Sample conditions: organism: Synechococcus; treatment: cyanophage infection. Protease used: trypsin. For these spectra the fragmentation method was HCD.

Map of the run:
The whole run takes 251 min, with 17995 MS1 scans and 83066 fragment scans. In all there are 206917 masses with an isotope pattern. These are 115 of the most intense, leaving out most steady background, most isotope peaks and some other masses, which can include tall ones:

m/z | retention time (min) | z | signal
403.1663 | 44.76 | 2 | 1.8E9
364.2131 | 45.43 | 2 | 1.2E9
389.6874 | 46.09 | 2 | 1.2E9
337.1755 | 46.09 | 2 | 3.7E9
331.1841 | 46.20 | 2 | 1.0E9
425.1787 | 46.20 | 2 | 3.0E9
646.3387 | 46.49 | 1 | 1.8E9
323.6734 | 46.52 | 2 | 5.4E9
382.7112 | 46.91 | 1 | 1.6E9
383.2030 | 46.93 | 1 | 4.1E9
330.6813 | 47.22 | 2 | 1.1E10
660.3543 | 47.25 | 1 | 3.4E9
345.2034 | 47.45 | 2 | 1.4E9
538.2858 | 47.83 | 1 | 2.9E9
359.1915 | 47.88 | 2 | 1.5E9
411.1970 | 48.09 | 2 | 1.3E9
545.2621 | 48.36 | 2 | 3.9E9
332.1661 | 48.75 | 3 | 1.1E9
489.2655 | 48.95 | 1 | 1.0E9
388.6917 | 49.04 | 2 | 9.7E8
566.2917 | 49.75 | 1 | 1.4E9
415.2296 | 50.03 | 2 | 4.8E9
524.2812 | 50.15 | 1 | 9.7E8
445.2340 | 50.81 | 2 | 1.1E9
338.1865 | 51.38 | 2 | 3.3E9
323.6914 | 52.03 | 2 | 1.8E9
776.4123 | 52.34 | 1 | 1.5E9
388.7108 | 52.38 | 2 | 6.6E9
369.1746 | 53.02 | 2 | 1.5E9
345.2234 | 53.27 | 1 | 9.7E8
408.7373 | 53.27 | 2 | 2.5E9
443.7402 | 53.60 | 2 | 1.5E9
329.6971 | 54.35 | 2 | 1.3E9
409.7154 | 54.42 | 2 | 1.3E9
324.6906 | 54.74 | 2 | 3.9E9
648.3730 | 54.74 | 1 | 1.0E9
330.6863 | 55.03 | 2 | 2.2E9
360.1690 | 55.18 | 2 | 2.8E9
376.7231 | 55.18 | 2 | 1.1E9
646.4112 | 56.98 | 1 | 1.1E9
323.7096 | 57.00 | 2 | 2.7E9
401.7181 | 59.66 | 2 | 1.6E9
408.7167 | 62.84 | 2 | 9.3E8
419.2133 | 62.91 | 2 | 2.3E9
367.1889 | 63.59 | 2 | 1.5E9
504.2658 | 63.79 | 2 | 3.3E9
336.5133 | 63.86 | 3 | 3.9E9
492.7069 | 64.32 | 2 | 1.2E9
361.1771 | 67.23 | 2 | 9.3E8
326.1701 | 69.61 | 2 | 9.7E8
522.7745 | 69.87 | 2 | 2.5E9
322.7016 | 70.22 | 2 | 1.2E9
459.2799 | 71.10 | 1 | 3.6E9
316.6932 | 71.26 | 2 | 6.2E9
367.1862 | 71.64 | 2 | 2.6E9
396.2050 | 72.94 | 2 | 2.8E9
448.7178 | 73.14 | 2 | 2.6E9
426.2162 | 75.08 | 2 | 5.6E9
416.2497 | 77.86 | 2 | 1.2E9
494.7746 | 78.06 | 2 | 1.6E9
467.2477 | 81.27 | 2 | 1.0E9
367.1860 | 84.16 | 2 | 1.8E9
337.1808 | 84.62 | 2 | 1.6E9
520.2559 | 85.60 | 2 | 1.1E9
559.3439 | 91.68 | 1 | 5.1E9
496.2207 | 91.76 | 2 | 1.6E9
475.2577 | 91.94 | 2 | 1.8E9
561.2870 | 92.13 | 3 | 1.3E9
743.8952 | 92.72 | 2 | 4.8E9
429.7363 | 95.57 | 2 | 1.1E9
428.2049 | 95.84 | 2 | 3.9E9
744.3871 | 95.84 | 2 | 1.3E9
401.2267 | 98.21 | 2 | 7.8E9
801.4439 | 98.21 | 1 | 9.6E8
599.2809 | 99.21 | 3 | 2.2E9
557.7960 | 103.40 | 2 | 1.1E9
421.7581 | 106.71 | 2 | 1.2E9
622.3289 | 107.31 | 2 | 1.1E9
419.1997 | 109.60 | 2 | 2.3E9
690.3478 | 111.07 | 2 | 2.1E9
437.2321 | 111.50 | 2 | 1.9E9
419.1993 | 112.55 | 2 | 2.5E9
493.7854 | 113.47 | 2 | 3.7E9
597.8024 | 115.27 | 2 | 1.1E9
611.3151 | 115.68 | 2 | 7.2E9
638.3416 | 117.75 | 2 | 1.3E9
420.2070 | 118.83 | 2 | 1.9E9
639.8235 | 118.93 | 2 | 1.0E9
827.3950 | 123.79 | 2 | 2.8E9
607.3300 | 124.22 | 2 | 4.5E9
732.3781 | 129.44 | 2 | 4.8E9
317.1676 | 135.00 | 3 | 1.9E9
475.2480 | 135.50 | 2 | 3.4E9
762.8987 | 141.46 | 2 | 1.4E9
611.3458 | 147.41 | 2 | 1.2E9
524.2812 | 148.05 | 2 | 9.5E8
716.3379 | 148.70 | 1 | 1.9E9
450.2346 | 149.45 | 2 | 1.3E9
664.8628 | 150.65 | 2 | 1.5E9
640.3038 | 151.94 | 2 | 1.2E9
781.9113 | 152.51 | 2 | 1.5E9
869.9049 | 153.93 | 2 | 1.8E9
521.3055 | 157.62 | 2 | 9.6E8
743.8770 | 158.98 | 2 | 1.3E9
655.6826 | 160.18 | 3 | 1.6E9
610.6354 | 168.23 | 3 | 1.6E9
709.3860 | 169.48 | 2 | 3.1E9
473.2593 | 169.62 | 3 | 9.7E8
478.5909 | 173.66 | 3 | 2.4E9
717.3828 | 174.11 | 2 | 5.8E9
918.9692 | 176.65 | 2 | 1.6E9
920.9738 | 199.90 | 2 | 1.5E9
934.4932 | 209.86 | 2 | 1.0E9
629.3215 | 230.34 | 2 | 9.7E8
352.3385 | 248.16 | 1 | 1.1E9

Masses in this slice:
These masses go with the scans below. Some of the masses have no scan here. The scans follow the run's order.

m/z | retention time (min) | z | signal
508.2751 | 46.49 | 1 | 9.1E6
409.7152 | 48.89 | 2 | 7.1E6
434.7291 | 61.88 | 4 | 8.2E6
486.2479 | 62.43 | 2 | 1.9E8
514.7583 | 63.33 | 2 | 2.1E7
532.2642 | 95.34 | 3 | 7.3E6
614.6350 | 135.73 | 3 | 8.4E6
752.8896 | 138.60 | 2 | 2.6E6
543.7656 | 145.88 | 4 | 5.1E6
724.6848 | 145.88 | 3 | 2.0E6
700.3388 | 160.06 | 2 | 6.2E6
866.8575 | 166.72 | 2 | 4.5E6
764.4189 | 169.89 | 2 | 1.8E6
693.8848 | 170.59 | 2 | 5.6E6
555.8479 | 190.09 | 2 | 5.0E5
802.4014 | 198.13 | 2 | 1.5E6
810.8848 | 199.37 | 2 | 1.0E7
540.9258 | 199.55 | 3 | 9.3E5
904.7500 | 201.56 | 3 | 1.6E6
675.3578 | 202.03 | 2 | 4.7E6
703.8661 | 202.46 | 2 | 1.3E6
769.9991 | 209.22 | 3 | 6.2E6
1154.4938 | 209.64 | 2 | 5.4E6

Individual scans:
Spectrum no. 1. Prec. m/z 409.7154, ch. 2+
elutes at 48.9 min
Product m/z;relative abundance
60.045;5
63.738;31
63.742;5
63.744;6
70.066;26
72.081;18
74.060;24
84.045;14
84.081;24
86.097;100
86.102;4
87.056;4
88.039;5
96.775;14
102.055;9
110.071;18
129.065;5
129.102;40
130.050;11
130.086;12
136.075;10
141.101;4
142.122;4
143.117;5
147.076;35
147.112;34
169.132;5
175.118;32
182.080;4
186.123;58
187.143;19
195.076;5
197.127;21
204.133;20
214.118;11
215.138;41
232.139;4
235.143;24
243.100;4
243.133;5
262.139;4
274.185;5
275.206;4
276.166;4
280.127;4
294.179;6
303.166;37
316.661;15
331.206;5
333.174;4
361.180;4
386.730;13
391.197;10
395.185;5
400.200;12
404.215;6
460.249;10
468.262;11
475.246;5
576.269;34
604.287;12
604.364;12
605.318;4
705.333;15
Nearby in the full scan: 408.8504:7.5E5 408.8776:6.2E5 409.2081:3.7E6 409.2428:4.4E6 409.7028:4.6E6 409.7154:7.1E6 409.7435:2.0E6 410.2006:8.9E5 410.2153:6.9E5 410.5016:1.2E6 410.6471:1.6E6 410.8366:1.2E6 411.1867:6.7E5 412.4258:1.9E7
Explained peaks: 74.06 is immonium T, 84.05 is immonium E-18, 84.08 is immonium K-17, 86.10 is immonium L/I, 102.06 is immonium E, 129.10 is y1-18, 130.09 is y1-17, 147.11 is y1, 187.14 is a2, 197.13 is b2-18, 215.14 is b2, 333.17 is y2, 404.22 is y3, 475.25 is y4, 604.29 is y5, 705.33 is y6
Sequence: LTEAAE[+57.0215]K [75%]; other [25%]

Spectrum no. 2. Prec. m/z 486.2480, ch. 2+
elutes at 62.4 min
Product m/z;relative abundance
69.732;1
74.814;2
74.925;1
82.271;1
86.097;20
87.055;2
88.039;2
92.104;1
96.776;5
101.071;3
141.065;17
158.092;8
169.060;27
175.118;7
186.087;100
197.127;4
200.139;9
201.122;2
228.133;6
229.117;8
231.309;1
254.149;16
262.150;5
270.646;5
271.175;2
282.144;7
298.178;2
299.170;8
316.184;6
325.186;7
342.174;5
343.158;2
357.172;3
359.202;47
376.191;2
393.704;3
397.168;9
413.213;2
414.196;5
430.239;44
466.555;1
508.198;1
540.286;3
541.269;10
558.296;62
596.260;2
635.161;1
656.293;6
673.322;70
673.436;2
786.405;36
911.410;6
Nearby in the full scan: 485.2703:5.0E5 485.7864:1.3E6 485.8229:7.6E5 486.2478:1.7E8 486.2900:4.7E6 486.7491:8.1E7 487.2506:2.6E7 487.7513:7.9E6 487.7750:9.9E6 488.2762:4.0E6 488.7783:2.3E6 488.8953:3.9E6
Explained peaks: 86.10 is immonium L/I, 87.06 is immonium N, 88.04 is immonium D, 101.07 is immonium Q, 158.09 is a2, 169.06 is b2-17, 175.12 is y1, 186.09 is b2, 200.14 is internal NI-28, 201.12 is internal ID-28, 228.13 is internal NI, 229.12 is internal ID, 262.15 is y2, 270.65 is y5-18^2+, 271.18 is a3, 282.14 is b3-17, 299.17 is b3, 342.17 is y3-17, 343.16 is internal NID, 357.17 is internal IDQ, 359.20 is y3, 393.70 is y7^2+, 397.17 is b4-17, 413.21 is y4-17, 414.20 is b4, 430.24 is y4, 540.29 is y5-18, 541.27 is y5-17, 558.30 is y5, 596.26 is b6-17, 656.29 is y6-17, 673.32 is y6, 786.41 is y7
Sequence: ANIDQAPSR [70%]; ANLDQAPSR [25%]
The sequence fits with Ile and with Leu.

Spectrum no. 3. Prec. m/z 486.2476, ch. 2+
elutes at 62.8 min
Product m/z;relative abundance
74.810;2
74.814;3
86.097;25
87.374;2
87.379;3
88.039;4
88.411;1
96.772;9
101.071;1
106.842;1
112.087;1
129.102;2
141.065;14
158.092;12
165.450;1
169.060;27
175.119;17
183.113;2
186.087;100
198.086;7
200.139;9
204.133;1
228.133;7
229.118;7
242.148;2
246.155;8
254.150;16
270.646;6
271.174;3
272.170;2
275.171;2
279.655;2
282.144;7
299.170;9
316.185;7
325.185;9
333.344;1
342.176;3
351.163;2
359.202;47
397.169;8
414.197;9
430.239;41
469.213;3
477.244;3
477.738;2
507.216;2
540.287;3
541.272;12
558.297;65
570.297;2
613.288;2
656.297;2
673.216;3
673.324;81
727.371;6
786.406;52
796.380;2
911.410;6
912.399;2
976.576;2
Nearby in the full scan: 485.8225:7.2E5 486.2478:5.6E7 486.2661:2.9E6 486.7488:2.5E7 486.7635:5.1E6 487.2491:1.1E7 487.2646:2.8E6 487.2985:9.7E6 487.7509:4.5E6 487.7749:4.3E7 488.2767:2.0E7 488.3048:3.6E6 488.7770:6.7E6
Explained peaks: 86.10 is immonium L/I, 88.04 is immonium D, 101.07 is immonium Q, 112.09 is immonium R-17, 158.09 is a2, 169.06 is b2-17, 175.12 is y1, 186.09 is b2, 200.14 is internal NI-28, 228.13 is internal NI, 229.12 is internal ID, 270.65 is y5-18^2+, 271.17 is a3, 279.66 is y5^2+, 282.14 is b3-17, 299.17 is b3, 342.18 is y3-17, 359.20 is y3, 397.17 is b4-17, 414.20 is b4, 430.24 is y4, 477.24 is precursor-18^2+, 477.74 is precursor-17^2+, 540.29 is y5-18, 541.27 is y5-17, 558.30 is y5, 613.29 is b6, 656.30 is y6-17, 673.32 is y6, 786.41 is y7
Sequence: ANIDQAPSR [70%]; ANLDQAPSR [25%]
The sequence fits with Ile and with Leu.

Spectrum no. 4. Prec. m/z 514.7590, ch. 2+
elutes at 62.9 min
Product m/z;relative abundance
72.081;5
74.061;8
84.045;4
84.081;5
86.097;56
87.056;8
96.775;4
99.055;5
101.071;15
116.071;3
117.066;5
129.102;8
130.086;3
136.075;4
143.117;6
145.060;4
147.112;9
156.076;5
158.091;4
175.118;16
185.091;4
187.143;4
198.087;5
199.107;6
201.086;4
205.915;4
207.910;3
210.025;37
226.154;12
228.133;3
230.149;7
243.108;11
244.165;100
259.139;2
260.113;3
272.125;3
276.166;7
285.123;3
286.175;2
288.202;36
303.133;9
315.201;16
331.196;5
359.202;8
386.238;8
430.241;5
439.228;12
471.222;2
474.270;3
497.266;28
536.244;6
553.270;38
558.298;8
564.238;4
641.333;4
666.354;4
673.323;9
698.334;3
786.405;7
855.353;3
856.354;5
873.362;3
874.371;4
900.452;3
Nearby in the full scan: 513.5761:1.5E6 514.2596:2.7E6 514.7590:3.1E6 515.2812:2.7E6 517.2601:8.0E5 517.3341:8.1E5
Explained peaks: 84.05 is immonium Q-17, 86.10 is immonium L/I, 87.06 is immonium N, 101.07 is a1, 158.09 is y1-17, 175.12 is y1, 243.11 is b2, 359.20 is y3, 430.24 is y4, 471.22 is b4, 558.30 is y5, 673.32 is y6, 786.41 is y7, 900.45 is y8
Sequence: [+57.0215]-ANIDQAPSR [55%]; [+57.0215]-ANLDQAPSR [15%]; other [30%]
The sequence fits with Ile and with Leu.

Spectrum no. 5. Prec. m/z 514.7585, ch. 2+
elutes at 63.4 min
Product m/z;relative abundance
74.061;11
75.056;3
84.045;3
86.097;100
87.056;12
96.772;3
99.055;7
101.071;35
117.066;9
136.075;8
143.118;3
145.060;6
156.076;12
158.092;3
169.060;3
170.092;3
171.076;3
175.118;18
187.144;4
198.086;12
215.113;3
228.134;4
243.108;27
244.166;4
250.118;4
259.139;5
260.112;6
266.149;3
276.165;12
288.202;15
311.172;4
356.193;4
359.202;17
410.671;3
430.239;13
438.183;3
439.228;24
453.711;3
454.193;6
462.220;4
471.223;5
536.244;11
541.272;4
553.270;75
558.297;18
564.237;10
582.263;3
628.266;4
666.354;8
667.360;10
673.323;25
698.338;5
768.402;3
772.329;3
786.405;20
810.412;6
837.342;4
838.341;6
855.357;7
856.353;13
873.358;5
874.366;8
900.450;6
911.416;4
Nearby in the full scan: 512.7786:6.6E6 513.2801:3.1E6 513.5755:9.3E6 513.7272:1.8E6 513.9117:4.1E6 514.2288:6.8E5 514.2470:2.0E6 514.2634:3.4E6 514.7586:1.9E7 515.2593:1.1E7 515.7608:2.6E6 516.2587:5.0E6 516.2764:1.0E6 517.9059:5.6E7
Explained peaks: 84.05 is immonium Q-17, 86.10 is immonium L/I, 87.06 is immonium N, 101.07 is a1, 158.09 is y1-17, 175.12 is y1, 215.11 is a2, 228.13 is internal NI, 243.11 is b2, 356.19 is b3, 359.20 is y3, 430.24 is y4, 454.19 is b4-17, 471.22 is b4, 541.27 is y5-17, 558.30 is y5, 673.32 is y6, 768.40 is y7-18, 786.41 is y7, 900.45 is y8
Sequence: [+57.0215]-ANIDQAPSR [70%]; [+57.0215]-ANLDQAPSR [20%]
The sequence fits with Ile and with Leu.

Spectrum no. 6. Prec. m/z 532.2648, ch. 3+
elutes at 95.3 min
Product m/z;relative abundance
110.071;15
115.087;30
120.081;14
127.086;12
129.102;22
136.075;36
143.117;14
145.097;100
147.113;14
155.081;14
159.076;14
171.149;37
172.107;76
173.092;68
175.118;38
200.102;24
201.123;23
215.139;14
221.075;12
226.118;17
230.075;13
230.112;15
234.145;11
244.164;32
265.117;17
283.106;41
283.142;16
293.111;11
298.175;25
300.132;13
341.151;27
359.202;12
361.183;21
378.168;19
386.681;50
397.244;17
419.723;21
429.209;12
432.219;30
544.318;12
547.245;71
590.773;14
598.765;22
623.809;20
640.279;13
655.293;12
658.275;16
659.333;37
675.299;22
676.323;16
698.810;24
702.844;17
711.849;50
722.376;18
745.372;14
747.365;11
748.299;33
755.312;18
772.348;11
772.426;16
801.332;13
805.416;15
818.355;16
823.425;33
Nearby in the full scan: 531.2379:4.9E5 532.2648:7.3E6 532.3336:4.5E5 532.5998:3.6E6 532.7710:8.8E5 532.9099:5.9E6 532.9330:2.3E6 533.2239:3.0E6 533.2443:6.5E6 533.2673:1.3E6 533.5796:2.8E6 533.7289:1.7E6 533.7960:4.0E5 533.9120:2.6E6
Explained peaks: 120.08 is immonium F, 145.10 is a2, 155.08 is b2-18, 173.09 is b2, 221.08 is y2, 226.12 is b3-18, 230.11 is internal AAS, 623.81 is y12-18^2+, 676.32 is y13^2+, 702.84 is y14-18^2+, 711.85 is y14^2+, 745.37 is b15^2+, 747.37 is y15^2+
Sequence: TAASGGSK[+57.0215]RPGFSLDS [30%]; other [70%]

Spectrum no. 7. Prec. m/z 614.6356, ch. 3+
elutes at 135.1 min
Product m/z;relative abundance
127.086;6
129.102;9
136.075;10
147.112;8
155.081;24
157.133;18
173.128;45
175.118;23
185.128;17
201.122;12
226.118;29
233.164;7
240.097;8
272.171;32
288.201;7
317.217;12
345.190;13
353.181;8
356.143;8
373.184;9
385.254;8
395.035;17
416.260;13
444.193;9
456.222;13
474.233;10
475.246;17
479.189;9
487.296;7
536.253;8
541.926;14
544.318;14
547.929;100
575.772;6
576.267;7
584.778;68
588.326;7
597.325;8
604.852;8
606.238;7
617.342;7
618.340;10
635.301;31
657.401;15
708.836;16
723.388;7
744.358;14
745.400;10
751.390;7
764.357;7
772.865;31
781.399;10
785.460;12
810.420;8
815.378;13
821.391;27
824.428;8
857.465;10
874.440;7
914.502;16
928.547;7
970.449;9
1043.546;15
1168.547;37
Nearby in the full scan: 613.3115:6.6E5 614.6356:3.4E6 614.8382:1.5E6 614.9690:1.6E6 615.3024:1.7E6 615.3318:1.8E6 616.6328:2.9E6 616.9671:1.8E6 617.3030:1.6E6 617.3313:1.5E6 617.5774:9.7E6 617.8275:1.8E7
Explained peaks: 127.09 is internal PG-28, 155.08 is internal PG, 173.13 is a2, 175.12 is y1, 201.12 is b2, 226.12 is internal PGA, 272.17 is y2, 373.18 is internal PGAF, 385.25 is y3, 474.23 is internal PGAFT, 536.25 is y9^2+, 547.93 is y15^3+, 575.77 is y10-18^2+, 576.27 is y10-17^2+, 584.78 is y10^2+, 635.30 is y11^2+, 708.84 is y12^2+, 723.39 is y6, 744.36 is y13^2+, 764.36 is y14-17^2+, 772.87 is y14^2+, 810.42 is y7, 821.39 is y15^2+, 970.45 is y8, 1168.55 is y10
Sequence: SLPGAFTPTC[+57.0215]SSNHLPR [99%]

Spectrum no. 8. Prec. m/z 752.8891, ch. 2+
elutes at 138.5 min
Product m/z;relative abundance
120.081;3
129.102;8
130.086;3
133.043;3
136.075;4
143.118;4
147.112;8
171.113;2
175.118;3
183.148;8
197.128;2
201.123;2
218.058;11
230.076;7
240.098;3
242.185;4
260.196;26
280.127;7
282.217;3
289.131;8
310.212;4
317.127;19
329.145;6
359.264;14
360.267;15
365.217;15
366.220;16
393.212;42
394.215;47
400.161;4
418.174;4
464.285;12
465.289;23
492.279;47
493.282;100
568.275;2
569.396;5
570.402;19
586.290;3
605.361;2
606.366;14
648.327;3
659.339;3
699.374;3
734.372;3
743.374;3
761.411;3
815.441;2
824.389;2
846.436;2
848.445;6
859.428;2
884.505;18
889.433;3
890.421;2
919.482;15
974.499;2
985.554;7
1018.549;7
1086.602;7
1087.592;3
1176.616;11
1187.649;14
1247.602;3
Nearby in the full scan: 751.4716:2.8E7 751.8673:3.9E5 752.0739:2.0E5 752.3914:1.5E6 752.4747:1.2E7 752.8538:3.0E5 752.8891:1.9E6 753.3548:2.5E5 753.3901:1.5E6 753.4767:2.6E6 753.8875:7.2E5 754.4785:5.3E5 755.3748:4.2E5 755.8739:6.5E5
Explained peaks: 175.12 is y1, 230.08 is b2, 329.15 is b3, 568.28 is b6-18, 648.33 is y6, 761.41 is y7, 848.45 is y8, 919.48 is y9, 1018.55 is y10, 1176.62 is y12
Sequence: NDVGTVASIDTSGIR [85%]; other [15%]

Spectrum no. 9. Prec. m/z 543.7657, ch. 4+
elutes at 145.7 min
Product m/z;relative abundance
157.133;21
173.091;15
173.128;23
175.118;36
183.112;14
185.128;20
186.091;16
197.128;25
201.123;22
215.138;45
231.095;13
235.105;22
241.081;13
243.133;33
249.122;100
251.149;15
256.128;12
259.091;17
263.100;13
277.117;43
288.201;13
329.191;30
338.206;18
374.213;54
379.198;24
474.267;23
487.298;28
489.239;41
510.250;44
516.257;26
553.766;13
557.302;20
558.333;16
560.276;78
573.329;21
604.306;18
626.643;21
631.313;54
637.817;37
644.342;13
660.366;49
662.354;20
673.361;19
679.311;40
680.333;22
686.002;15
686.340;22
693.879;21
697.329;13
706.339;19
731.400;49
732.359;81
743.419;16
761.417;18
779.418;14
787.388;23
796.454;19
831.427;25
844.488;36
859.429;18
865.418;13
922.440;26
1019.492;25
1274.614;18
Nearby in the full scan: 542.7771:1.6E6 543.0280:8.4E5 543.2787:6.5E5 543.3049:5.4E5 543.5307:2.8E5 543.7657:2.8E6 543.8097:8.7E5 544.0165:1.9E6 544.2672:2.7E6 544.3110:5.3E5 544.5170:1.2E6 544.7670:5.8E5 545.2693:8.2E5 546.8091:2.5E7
Explained peaks: 249.12 is a2, 256.13 is internal PAS, 277.12 is b2, 379.20 is y3, 489.24 is b8-18^2+, 510.25 is y9^2+, 516.26 is y4, 553.77 is y10^2+, 697.33 is y13-18^2+, 706.34 is y13^2+, 865.42 is y7, 922.44 is y8, 1019.49 is y9, 1274.61 is y12
Sequence: FEEEILHPASPGSVYHMTK [99%]

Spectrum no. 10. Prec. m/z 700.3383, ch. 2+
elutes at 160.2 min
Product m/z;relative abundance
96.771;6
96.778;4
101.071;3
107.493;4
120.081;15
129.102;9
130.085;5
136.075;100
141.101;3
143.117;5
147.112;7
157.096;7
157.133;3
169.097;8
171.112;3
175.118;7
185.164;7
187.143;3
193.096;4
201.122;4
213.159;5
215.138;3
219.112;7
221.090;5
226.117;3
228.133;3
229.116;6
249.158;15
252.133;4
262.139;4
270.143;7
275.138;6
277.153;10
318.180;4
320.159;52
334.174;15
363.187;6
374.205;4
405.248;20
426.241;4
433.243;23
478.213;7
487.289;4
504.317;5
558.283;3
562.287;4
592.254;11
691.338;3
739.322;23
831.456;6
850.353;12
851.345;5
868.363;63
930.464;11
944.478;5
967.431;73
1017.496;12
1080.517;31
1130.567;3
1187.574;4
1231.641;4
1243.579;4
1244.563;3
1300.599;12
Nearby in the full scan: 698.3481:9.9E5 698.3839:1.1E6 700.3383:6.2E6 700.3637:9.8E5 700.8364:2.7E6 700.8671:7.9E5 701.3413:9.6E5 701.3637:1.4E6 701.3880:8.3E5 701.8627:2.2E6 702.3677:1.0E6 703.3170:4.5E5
Explained peaks: 120.08 is immonium F, 129.10 is a2, 130.09 is y1-17, 136.08 is immonium Y, 147.11 is y1, 157.10 is b2, 185.16 is internal LV-28, 193.10 is internal GY-28, 201.12 is internal VE-28, 213.16 is internal LV, 221.09 is internal GY, 229.12 is internal VE, 249.16 is internal YL-28, 262.14 is y2, 277.15 is internal YL, 320.16 is b3, 334.17 is internal GYL, 363.19 is y3, 405.25 is a4, 433.24 is b4, 478.21 is y4, 592.25 is y5, 691.34 is precursor-18^2+, 739.32 is y6, 850.35 is y7-18, 851.35 is y7-17, 868.36 is y7, 967.43 is y8, 1080.52 is y9, 1243.58 is y10, 1300.60 is y11
Sequence: VGYLVEFNDTDK [99%]

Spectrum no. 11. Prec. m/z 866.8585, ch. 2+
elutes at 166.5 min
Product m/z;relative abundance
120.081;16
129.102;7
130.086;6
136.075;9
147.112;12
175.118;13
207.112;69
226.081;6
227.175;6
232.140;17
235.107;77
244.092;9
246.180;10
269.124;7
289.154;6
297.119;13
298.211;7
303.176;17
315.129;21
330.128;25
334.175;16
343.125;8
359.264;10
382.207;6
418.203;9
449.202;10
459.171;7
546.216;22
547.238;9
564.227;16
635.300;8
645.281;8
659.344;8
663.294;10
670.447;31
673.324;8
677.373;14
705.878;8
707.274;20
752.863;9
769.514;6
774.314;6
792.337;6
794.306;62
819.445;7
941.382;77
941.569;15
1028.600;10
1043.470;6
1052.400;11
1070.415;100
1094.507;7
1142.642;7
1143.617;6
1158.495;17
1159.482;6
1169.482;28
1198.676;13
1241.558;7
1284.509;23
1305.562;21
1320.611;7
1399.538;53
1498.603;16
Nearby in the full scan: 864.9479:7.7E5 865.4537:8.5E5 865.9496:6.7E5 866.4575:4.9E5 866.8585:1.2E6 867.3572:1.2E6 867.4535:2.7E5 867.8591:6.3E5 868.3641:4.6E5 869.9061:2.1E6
Explained peaks: 120.08 is immonium F, 175.12 is y1, 207.11 is a2, 232.14 is y2, 235.11 is b2, 244.09 is internal DAG, 303.18 is y3, 330.13 is internal VDD, 334.18 is b3, 418.20 is y4, 449.20 is b4, 459.17 is internal DDVE, 546.22 is b5-18, 564.23 is b5, 635.30 is a6, 645.28 is b6-18, 663.29 is b6, 707.27 is y6, 792.34 is b7, 794.31 is y7, 941.38 is y8, 1052.40 is y9-18, 1070.42 is y9, 1169.48 is y10, 1284.51 is y11, 1399.54 is y12, 1498.60 is y13
Sequence: SFVDDVEFSC[+57.0215]EDAGR [99%]

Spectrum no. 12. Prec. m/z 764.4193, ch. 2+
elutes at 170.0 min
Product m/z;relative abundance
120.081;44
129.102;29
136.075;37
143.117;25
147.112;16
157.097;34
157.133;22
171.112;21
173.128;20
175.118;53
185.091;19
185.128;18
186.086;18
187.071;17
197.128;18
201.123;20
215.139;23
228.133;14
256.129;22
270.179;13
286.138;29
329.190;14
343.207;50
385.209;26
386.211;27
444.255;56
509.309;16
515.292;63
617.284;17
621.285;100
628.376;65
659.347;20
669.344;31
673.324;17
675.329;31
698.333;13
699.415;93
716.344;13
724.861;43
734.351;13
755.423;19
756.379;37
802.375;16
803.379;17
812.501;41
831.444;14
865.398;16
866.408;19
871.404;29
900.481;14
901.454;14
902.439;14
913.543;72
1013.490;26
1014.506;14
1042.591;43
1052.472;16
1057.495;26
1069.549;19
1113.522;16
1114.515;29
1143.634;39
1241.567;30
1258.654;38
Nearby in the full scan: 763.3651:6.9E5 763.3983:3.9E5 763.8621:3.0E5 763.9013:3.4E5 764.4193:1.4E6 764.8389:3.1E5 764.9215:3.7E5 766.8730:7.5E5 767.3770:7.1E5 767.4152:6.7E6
Explained peaks: 129.10 is a2, 143.12 is internal GL-28, 157.10 is b2, 157.13 is internal LA-28, 171.11 is internal GL, 175.12 is y1, 185.13 is internal LA, 197.13 is internal TL-18, 215.14 is internal TL, 270.18 is b3, 286.14 is internal GLD, 343.21 is y3, 385.21 is b4, 444.26 is y4, 515.29 is y5, 628.38 is y6, 698.33 is b7-18, 699.42 is y7, 716.34 is b7, 755.42 is precursor-18^2+, 812.50 is y8, 913.54 is y9, 1042.59 is y10, 1143.63 is y11, 1258.65 is y12
Sequence: VGLDTETLALATPAR [99%]

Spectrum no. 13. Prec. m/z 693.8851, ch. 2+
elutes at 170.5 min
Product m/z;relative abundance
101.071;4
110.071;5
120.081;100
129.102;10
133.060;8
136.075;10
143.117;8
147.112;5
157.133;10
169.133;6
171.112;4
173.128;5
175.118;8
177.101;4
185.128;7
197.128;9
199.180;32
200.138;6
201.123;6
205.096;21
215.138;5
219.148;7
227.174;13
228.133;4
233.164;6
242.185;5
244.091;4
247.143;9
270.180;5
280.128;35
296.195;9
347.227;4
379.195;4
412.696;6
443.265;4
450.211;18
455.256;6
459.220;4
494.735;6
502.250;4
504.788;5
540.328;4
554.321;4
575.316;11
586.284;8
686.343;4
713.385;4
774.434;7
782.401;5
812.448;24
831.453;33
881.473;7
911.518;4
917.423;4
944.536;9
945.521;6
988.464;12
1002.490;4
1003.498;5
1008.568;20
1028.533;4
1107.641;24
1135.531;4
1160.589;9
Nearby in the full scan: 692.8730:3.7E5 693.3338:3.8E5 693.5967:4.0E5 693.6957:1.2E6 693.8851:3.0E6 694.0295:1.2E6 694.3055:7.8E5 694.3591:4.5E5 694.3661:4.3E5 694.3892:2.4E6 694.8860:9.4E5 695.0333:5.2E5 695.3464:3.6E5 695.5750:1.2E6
Explained peaks: 101.07 is immonium Q, 120.08 is immonium F, 133.06 is y2, 169.13 is internal VP-28, 177.10 is internal FG-28, 197.13 is internal VP, 199.18 is a2, 205.10 is internal FG, 219.15 is internal VF-28, 227.17 is b2, 244.09 is internal DQ, 247.14 is internal VF, 280.13 is y3, 296.20 is internal VPV, 379.20 is y4, 443.27 is internal PVVF, 455.26 is b8^2+, 504.79 is b9^2+, 554.32 is b10^2+, 575.32 is y6, 713.39 is b6, 812.45 is b7, 1008.57 is b9, 1028.53 is y10-17, 1107.64 is b10, 1160.59 is y11
Sequence: LIDQDKVPVVFGG [99%]

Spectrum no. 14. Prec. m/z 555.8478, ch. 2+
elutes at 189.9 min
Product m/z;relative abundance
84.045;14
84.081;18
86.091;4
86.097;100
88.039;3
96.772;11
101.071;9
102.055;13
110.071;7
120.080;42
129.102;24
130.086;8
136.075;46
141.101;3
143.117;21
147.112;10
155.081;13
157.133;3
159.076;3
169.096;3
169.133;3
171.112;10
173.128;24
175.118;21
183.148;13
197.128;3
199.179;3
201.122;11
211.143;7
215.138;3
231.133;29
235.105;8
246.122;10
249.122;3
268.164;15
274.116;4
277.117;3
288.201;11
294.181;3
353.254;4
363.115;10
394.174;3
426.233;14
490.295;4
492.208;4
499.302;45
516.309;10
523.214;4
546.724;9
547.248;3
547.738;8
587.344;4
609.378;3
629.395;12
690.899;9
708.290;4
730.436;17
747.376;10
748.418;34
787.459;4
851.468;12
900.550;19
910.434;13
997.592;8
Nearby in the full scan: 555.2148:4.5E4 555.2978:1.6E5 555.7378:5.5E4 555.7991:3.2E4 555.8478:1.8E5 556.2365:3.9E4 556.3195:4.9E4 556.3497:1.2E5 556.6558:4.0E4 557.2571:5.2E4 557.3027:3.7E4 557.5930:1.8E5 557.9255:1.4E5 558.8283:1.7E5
Explained peaks: 84.05 is immonium E-18, 86.10 is immonium L/I, 102.06 is immonium E, 175.12 is y1, 183.15 is a2, 211.14 is b2, 268.16 is b3, 288.20 is y2, 490.30 is y9-18^2+, 499.30 is y9^2+, 516.31 is y4, 629.40 is y5, 730.44 is y6, 900.55 is y8, 997.59 is y9
Sequence: LPGLTIVELR [99%]

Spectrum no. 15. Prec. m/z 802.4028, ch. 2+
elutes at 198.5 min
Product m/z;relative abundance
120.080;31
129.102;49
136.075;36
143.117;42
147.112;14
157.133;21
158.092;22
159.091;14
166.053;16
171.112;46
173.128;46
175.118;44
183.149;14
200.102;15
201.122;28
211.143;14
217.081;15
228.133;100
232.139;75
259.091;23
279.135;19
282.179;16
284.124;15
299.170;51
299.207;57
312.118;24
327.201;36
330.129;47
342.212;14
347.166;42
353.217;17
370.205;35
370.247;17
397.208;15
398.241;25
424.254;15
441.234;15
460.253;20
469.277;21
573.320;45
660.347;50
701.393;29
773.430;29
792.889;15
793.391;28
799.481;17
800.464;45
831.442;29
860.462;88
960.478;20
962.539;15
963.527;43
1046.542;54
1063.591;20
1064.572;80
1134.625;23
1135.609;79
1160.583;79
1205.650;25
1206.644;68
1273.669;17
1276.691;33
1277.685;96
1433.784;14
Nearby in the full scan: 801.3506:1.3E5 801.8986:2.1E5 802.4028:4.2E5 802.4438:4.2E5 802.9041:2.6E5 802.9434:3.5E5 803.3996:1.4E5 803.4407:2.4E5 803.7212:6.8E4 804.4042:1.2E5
Explained peaks: no ion series assigned
Sequence: none found

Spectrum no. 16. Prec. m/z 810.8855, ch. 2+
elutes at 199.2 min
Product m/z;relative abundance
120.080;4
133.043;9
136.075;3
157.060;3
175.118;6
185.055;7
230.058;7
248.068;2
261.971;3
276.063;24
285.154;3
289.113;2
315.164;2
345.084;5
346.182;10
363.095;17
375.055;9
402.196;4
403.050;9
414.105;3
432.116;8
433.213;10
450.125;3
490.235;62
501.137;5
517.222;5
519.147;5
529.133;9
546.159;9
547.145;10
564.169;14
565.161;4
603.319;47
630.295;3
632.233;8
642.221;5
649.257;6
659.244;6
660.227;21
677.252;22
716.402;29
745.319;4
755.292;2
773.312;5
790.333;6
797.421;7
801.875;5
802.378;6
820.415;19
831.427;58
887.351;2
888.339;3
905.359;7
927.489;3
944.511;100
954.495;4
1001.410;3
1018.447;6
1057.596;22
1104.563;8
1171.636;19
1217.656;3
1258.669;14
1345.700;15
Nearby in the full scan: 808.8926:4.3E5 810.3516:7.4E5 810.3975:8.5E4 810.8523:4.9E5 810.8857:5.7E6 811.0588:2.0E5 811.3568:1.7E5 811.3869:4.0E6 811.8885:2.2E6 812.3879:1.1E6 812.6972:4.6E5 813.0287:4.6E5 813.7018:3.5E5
Explained peaks: 133.04 is a1, 175.12 is y1, 248.07 is a2, 276.06 is b2, 289.11 is internal SSN, 315.16 is internal SNI, 345.08 is b3-18, 346.18 is y3, 363.10 is b3, 402.20 is internal SSNI, 432.12 is b4-18, 433.21 is y4, 450.13 is b4, 490.24 is y5, 546.16 is b5-18, 547.15 is b5-17, 564.17 is b5, 603.32 is y6, 649.26 is a6, 659.24 is b6-18, 660.23 is b6-17, 677.25 is b6, 716.40 is y7, 773.31 is b7-17, 790.33 is b7, 801.88 is precursor-18^2+, 802.38 is precursor-18^2+ 13C, 831.43 is y8, 887.35 is b8-18, 888.34 is b8-17, 905.36 is b8, 927.49 is y9-17, 944.51 is y9, 1001.41 is b9-17, 1018.45 is b9, 1057.60 is y10, 1171.64 is y11, 1258.67 is y12, 1345.70 is y13
Sequence: C[+57.0215]DSSNILDILGSGNR [99%]

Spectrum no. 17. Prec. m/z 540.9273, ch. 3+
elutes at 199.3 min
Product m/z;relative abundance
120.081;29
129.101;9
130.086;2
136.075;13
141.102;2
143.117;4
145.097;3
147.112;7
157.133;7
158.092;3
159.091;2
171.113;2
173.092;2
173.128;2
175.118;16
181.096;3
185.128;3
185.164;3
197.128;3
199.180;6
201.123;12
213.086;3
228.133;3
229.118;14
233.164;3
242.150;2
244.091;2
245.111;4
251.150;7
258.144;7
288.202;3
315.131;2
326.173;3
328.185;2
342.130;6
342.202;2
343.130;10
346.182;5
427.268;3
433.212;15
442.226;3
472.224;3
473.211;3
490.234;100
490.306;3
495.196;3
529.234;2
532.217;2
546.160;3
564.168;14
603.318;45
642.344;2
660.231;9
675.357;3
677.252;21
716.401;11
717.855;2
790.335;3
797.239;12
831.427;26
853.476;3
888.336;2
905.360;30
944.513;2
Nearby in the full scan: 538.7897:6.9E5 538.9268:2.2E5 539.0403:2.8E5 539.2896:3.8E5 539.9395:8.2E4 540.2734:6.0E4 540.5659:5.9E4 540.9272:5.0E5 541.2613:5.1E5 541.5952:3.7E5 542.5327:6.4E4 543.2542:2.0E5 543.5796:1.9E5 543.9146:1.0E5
The same neutral mass as scan 16, at another charge and at about the same time. Shared peaks include that scan's y1, y3, y4, y5, y6, y7, y8 and y9.
Explained peaks: 143.12 is internal LG-28, 158.09 is y1-17, 171.11 is internal LG, 175.12 is y1, 201.12 is internal LD-28, 228.13 is internal NI, 229.12 is internal LD, 258.14 is internal LGS, 342.20 is internal ILD, 346.18 is y3, 433.21 is y4, 472.22 is y5-18, 473.21 is y5-17, 490.23 is y5, 546.16 is b5-18, 564.17 is b5, 603.32 is y6, 660.23 is b6-17, 677.25 is b6, 716.40 is y7, 790.34 is b7, 831.43 is y8, 888.34 is b8-17, 905.36 is b8, 944.51 is y9
Sequence: C[+57.0215]DSSNILDILGSGNR [99%]

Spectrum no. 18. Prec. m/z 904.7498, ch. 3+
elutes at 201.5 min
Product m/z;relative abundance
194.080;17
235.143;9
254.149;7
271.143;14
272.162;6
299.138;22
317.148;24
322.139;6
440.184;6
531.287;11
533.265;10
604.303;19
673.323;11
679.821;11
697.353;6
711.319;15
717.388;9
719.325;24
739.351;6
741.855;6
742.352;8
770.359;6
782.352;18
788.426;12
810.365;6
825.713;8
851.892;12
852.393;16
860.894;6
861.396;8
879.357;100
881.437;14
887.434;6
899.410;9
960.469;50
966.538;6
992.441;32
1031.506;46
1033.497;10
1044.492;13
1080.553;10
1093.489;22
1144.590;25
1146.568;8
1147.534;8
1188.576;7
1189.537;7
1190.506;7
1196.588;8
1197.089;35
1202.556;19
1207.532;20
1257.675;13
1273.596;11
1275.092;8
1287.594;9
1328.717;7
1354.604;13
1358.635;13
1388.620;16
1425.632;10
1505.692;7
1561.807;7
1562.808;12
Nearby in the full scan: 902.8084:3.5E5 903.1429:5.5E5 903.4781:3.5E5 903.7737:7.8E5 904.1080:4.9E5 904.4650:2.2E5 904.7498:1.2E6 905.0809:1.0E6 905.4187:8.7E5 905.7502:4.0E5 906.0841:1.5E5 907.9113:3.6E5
Explained peaks: 440.18 is y7^2+, 533.27 is y4, 604.30 is y5, 679.82 is b12^2+, 719.33 is y6, 810.37 is b14^2+, 851.89 is b15-18^2+, 852.39 is b15-17^2+, 860.89 is b15^2+, 861.40 is b15^2+ 13C, 879.36 is y7, 992.44 is y8, 1093.49 is y9, 1147.53 is y19^2+, 1189.54 is y10-18, 1190.51 is y10-17, 1207.53 is y10, 1275.09 is y22^2+, 1287.59 is b11, 1354.60 is y11, 1358.64 is b12, 1425.63 is y12, 1505.69 is b13
Sequence: YGPTDLNEHFLAFNTIC[+57.0215]DATQER [99%]

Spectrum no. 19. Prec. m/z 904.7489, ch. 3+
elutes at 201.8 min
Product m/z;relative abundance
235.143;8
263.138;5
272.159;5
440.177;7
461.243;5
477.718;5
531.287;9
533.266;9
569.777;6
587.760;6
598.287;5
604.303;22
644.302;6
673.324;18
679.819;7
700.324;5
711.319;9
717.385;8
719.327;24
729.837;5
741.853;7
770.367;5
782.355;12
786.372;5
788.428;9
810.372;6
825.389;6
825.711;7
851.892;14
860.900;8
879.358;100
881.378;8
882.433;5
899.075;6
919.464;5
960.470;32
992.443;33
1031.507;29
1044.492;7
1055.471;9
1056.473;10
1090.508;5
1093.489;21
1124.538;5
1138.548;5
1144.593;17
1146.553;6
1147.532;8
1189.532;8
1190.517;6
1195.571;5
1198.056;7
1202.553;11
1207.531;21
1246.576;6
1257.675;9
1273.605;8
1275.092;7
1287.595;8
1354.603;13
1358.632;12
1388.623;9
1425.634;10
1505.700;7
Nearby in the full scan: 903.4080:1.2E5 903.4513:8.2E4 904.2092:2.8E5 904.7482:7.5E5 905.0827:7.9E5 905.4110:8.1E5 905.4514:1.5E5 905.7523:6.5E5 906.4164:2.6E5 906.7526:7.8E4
The same precursor as scan 18 and at about the same time. The peaks in common include scan 18's y7, y8, y9, y10, y11, y12, y19^2+ and y22^2+.
Explained peaks: 533.27 is y4, 587.76 is b10^2+, 604.30 is y5, 644.30 is b11^2+, 679.82 is b12^2+, 719.33 is y6, 810.37 is b14^2+, 851.89 is b15-18^2+, 860.90 is b15^2+, 879.36 is y7, 899.08 is precursor-17^3+, 992.44 is y8, 1093.49 is y9, 1147.53 is y19^2+, 1189.53 is y10-18, 1198.06 is y20^2+, 1207.53 is y10, 1246.58 is y21^2+, 1275.09 is y22^2+, 1287.60 is b11, 1354.60 is y11, 1358.63 is b12, 1425.63 is y12, 1505.70 is b13
Sequence: YGPTDLNEHFLAFNTIC[+57.0215]DATQER [99%]

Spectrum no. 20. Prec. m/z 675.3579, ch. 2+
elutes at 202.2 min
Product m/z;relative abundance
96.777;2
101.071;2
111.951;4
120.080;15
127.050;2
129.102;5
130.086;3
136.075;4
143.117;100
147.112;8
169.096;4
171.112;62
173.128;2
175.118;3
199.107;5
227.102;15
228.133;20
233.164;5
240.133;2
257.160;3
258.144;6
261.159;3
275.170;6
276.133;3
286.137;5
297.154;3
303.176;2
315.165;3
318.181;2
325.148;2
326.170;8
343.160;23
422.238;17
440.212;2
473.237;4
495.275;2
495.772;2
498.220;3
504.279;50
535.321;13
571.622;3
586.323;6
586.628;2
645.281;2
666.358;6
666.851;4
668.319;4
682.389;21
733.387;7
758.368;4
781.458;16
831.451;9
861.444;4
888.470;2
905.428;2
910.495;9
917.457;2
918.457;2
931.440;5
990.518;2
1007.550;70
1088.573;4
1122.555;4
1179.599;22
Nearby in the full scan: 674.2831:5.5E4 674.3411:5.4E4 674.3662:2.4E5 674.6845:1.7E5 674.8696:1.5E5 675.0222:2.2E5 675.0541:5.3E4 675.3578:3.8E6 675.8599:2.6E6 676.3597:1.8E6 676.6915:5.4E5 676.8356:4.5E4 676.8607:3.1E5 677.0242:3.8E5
Explained peaks: 101.07 is immonium Q, 120.08 is immonium F, 129.10 is y1-18, 130.09 is y1-17, 143.12 is a2, 147.11 is y1, 171.11 is b2, 199.11 is internal PE-28, 227.10 is internal PE, 228.13 is b3, 233.16 is internal FL-28, 257.16 is y2-18, 258.14 is y2-17, 261.16 is internal FL, 275.17 is y2, 276.13 is internal FQ, 286.14 is internal LGD, 315.17 is a4, 325.15 is b4-18, 326.17 is internal PEV, 343.16 is b4, 422.24 is y3, 440.21 is b5, 473.24 is internal PEVF, 495.28 is y8-18^2+, 495.77 is y8-18^2+ 13C, 504.28 is y8^2+, 535.32 is y4, 586.32 is internal PEVFL, 668.32 is b7, 682.39 is y5, 733.39 is internal PEVFLF, 781.46 is y6, 910.50 is y7, 990.52 is y8-17, 1007.55 is y8, 1179.60 is y10
Sequence: GLGDPEVFLFQK [99%]

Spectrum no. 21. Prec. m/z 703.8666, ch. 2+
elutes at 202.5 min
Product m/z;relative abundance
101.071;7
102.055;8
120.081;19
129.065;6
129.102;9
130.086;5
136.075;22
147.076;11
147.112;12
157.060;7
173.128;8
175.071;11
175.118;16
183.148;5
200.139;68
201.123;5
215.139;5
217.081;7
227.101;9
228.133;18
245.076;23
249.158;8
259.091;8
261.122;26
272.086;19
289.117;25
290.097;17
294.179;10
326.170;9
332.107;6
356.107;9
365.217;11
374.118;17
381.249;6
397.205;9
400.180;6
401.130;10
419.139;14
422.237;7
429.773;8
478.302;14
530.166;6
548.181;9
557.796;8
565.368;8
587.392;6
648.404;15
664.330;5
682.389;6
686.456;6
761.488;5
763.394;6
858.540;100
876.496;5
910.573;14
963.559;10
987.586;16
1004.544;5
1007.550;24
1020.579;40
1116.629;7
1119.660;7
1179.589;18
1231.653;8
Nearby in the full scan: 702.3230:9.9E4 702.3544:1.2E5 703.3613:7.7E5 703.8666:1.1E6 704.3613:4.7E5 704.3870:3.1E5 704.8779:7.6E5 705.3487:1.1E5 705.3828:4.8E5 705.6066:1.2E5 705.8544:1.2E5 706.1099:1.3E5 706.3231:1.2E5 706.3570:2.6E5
Explained peaks: 101.07 is immonium Q, 102.06 is immonium E, 120.08 is immonium F, 129.10 is y1-18, 130.09 is y1-17, 147.11 is y1, 200.14 is a2, 228.13 is b2, 326.17 is internal PEV, 400.18 is b4, 422.24 is y3, 682.39 is y5, 1007.55 is y8, 1179.59 is y10
Sequence: [+57.0215]-GLGDPEVFLFQK [35%]; other [65%]

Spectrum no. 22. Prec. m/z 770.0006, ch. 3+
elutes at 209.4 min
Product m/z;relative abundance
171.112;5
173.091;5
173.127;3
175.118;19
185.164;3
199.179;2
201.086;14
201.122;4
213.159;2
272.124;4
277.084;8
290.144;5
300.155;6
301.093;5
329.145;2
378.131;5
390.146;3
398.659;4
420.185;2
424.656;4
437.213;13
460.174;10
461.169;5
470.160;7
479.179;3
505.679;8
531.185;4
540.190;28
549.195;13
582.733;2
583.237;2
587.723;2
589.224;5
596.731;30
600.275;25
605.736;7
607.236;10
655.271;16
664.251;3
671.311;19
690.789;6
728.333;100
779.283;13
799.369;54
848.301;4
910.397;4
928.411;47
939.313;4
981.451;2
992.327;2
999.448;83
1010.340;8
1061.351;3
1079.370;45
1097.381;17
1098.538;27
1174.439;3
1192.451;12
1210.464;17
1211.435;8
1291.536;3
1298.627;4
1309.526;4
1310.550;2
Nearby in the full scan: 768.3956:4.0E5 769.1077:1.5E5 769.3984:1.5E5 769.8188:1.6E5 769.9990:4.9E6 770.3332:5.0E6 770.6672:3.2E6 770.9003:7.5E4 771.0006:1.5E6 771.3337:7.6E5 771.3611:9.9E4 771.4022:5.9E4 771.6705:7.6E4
Explained peaks: 171.11 is internal VA, 173.09 is internal AE-28, 175.12 is y1, 185.16 is internal LV-28, 201.09 is internal AE, 213.16 is internal LV, 272.12 is internal AEA, 290.14 is y2, 300.16 is internal VAE, 329.15 is internal AEAG, 420.19 is y3-17, 437.21 is y3, 600.28 is y4, 671.31 is y5, 728.33 is y6, 799.37 is y7, 910.40 is y8-18, 928.41 is y8, 999.45 is y9, 1079.37 is b10-18, 1097.38 is b10, 1192.45 is b11-18, 1210.46 is b11, 1309.53 is b12
Sequence: M[+31.9898]ETTQGDC[+57.0215]AALVAEAGAYFDR [85%]; other [15%]

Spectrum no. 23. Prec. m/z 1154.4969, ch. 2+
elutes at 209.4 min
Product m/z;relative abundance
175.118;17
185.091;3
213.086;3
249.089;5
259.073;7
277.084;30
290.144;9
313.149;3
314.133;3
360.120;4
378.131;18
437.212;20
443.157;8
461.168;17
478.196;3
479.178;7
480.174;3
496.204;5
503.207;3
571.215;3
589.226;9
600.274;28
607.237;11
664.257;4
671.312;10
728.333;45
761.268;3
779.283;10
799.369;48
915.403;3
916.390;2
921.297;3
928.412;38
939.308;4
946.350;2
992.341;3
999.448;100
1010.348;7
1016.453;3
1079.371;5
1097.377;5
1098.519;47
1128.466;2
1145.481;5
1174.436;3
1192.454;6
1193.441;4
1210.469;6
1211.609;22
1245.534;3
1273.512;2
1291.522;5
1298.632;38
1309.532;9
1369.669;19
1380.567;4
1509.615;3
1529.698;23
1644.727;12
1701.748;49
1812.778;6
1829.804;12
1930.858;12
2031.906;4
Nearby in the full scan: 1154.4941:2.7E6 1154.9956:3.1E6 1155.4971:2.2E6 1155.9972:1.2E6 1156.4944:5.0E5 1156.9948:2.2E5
Same neutral mass as scan 22, at another charge and at about the same time. Shared peaks include that scan's y2, y3, y4, y5, y6, y7, y8 and y9.
Explained peaks: 175.12 is y1, 290.14 is y2, 437.21 is y3, 600.27 is y4, 671.31 is y5, 728.33 is y6, 799.37 is y7, 928.41 is y8, 999.45 is y9, 1079.37 is b10-18, 1097.38 is b10, 1098.52 is y10, 1145.48 is precursor-18^2+, 1192.45 is b11-18, 1193.44 is b11-17, 1210.47 is b11, 1211.61 is y11, 1291.52 is b12-18, 1309.53 is b12, 1380.57 is b13, 1509.62 is b14
Sequence: M[+31.9898]ETTQGDC[+57.0215]AALVAEAGAYFDR [80%]; other [20%]

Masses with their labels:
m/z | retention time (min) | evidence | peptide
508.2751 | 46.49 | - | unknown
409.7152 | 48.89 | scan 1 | LTEAAE[+57.0215]K (uncertain)
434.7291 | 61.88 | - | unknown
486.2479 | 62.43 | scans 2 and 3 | ANIDQAPSR (I or L uncertain)
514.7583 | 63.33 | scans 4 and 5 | [+57.0215]-ANIDQAPSR (I or L uncertain)
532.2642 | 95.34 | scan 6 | TAASGGSK[+57.0215]RPGFSLDS (only a guess)
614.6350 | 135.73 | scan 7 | SLPGAFTPTC[+57.0215]SSNHLPR
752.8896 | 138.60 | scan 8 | NDVGTVASIDTSGIR
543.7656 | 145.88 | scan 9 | FEEEILHPASPGSVYHMTK
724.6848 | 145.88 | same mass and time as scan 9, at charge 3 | FEEEILHPASPGSVYHMTK
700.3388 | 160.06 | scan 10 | VGYLVEFNDTDK
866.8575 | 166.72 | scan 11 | SFVDDVEFSC[+57.0215]EDAGR
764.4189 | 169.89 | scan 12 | VGLDTETLALATPAR
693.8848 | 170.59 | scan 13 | LIDQDKVPVVFGG
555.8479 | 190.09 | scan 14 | LPGLTIVELR
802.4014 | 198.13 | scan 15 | unknown
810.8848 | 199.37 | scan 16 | C[+57.0215]DSSNILDILGSGNR
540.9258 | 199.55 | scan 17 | C[+57.0215]DSSNILDILGSGNR
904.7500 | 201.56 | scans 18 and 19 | YGPTDLNEHFLAFNTIC[+57.0215]DATQER
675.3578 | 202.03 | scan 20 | GLGDPEVFLFQK
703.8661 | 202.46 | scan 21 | [+57.0215]-GLGDPEVFLFQK (only a guess)
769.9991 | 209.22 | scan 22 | M[+31.9898]ETTQGDC[+57.0215]AALVAEAGAYFDR
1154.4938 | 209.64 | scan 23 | M[+31.9898]ETTQGDC[+57.0215]AALVAEAGAYFDR (uncertain)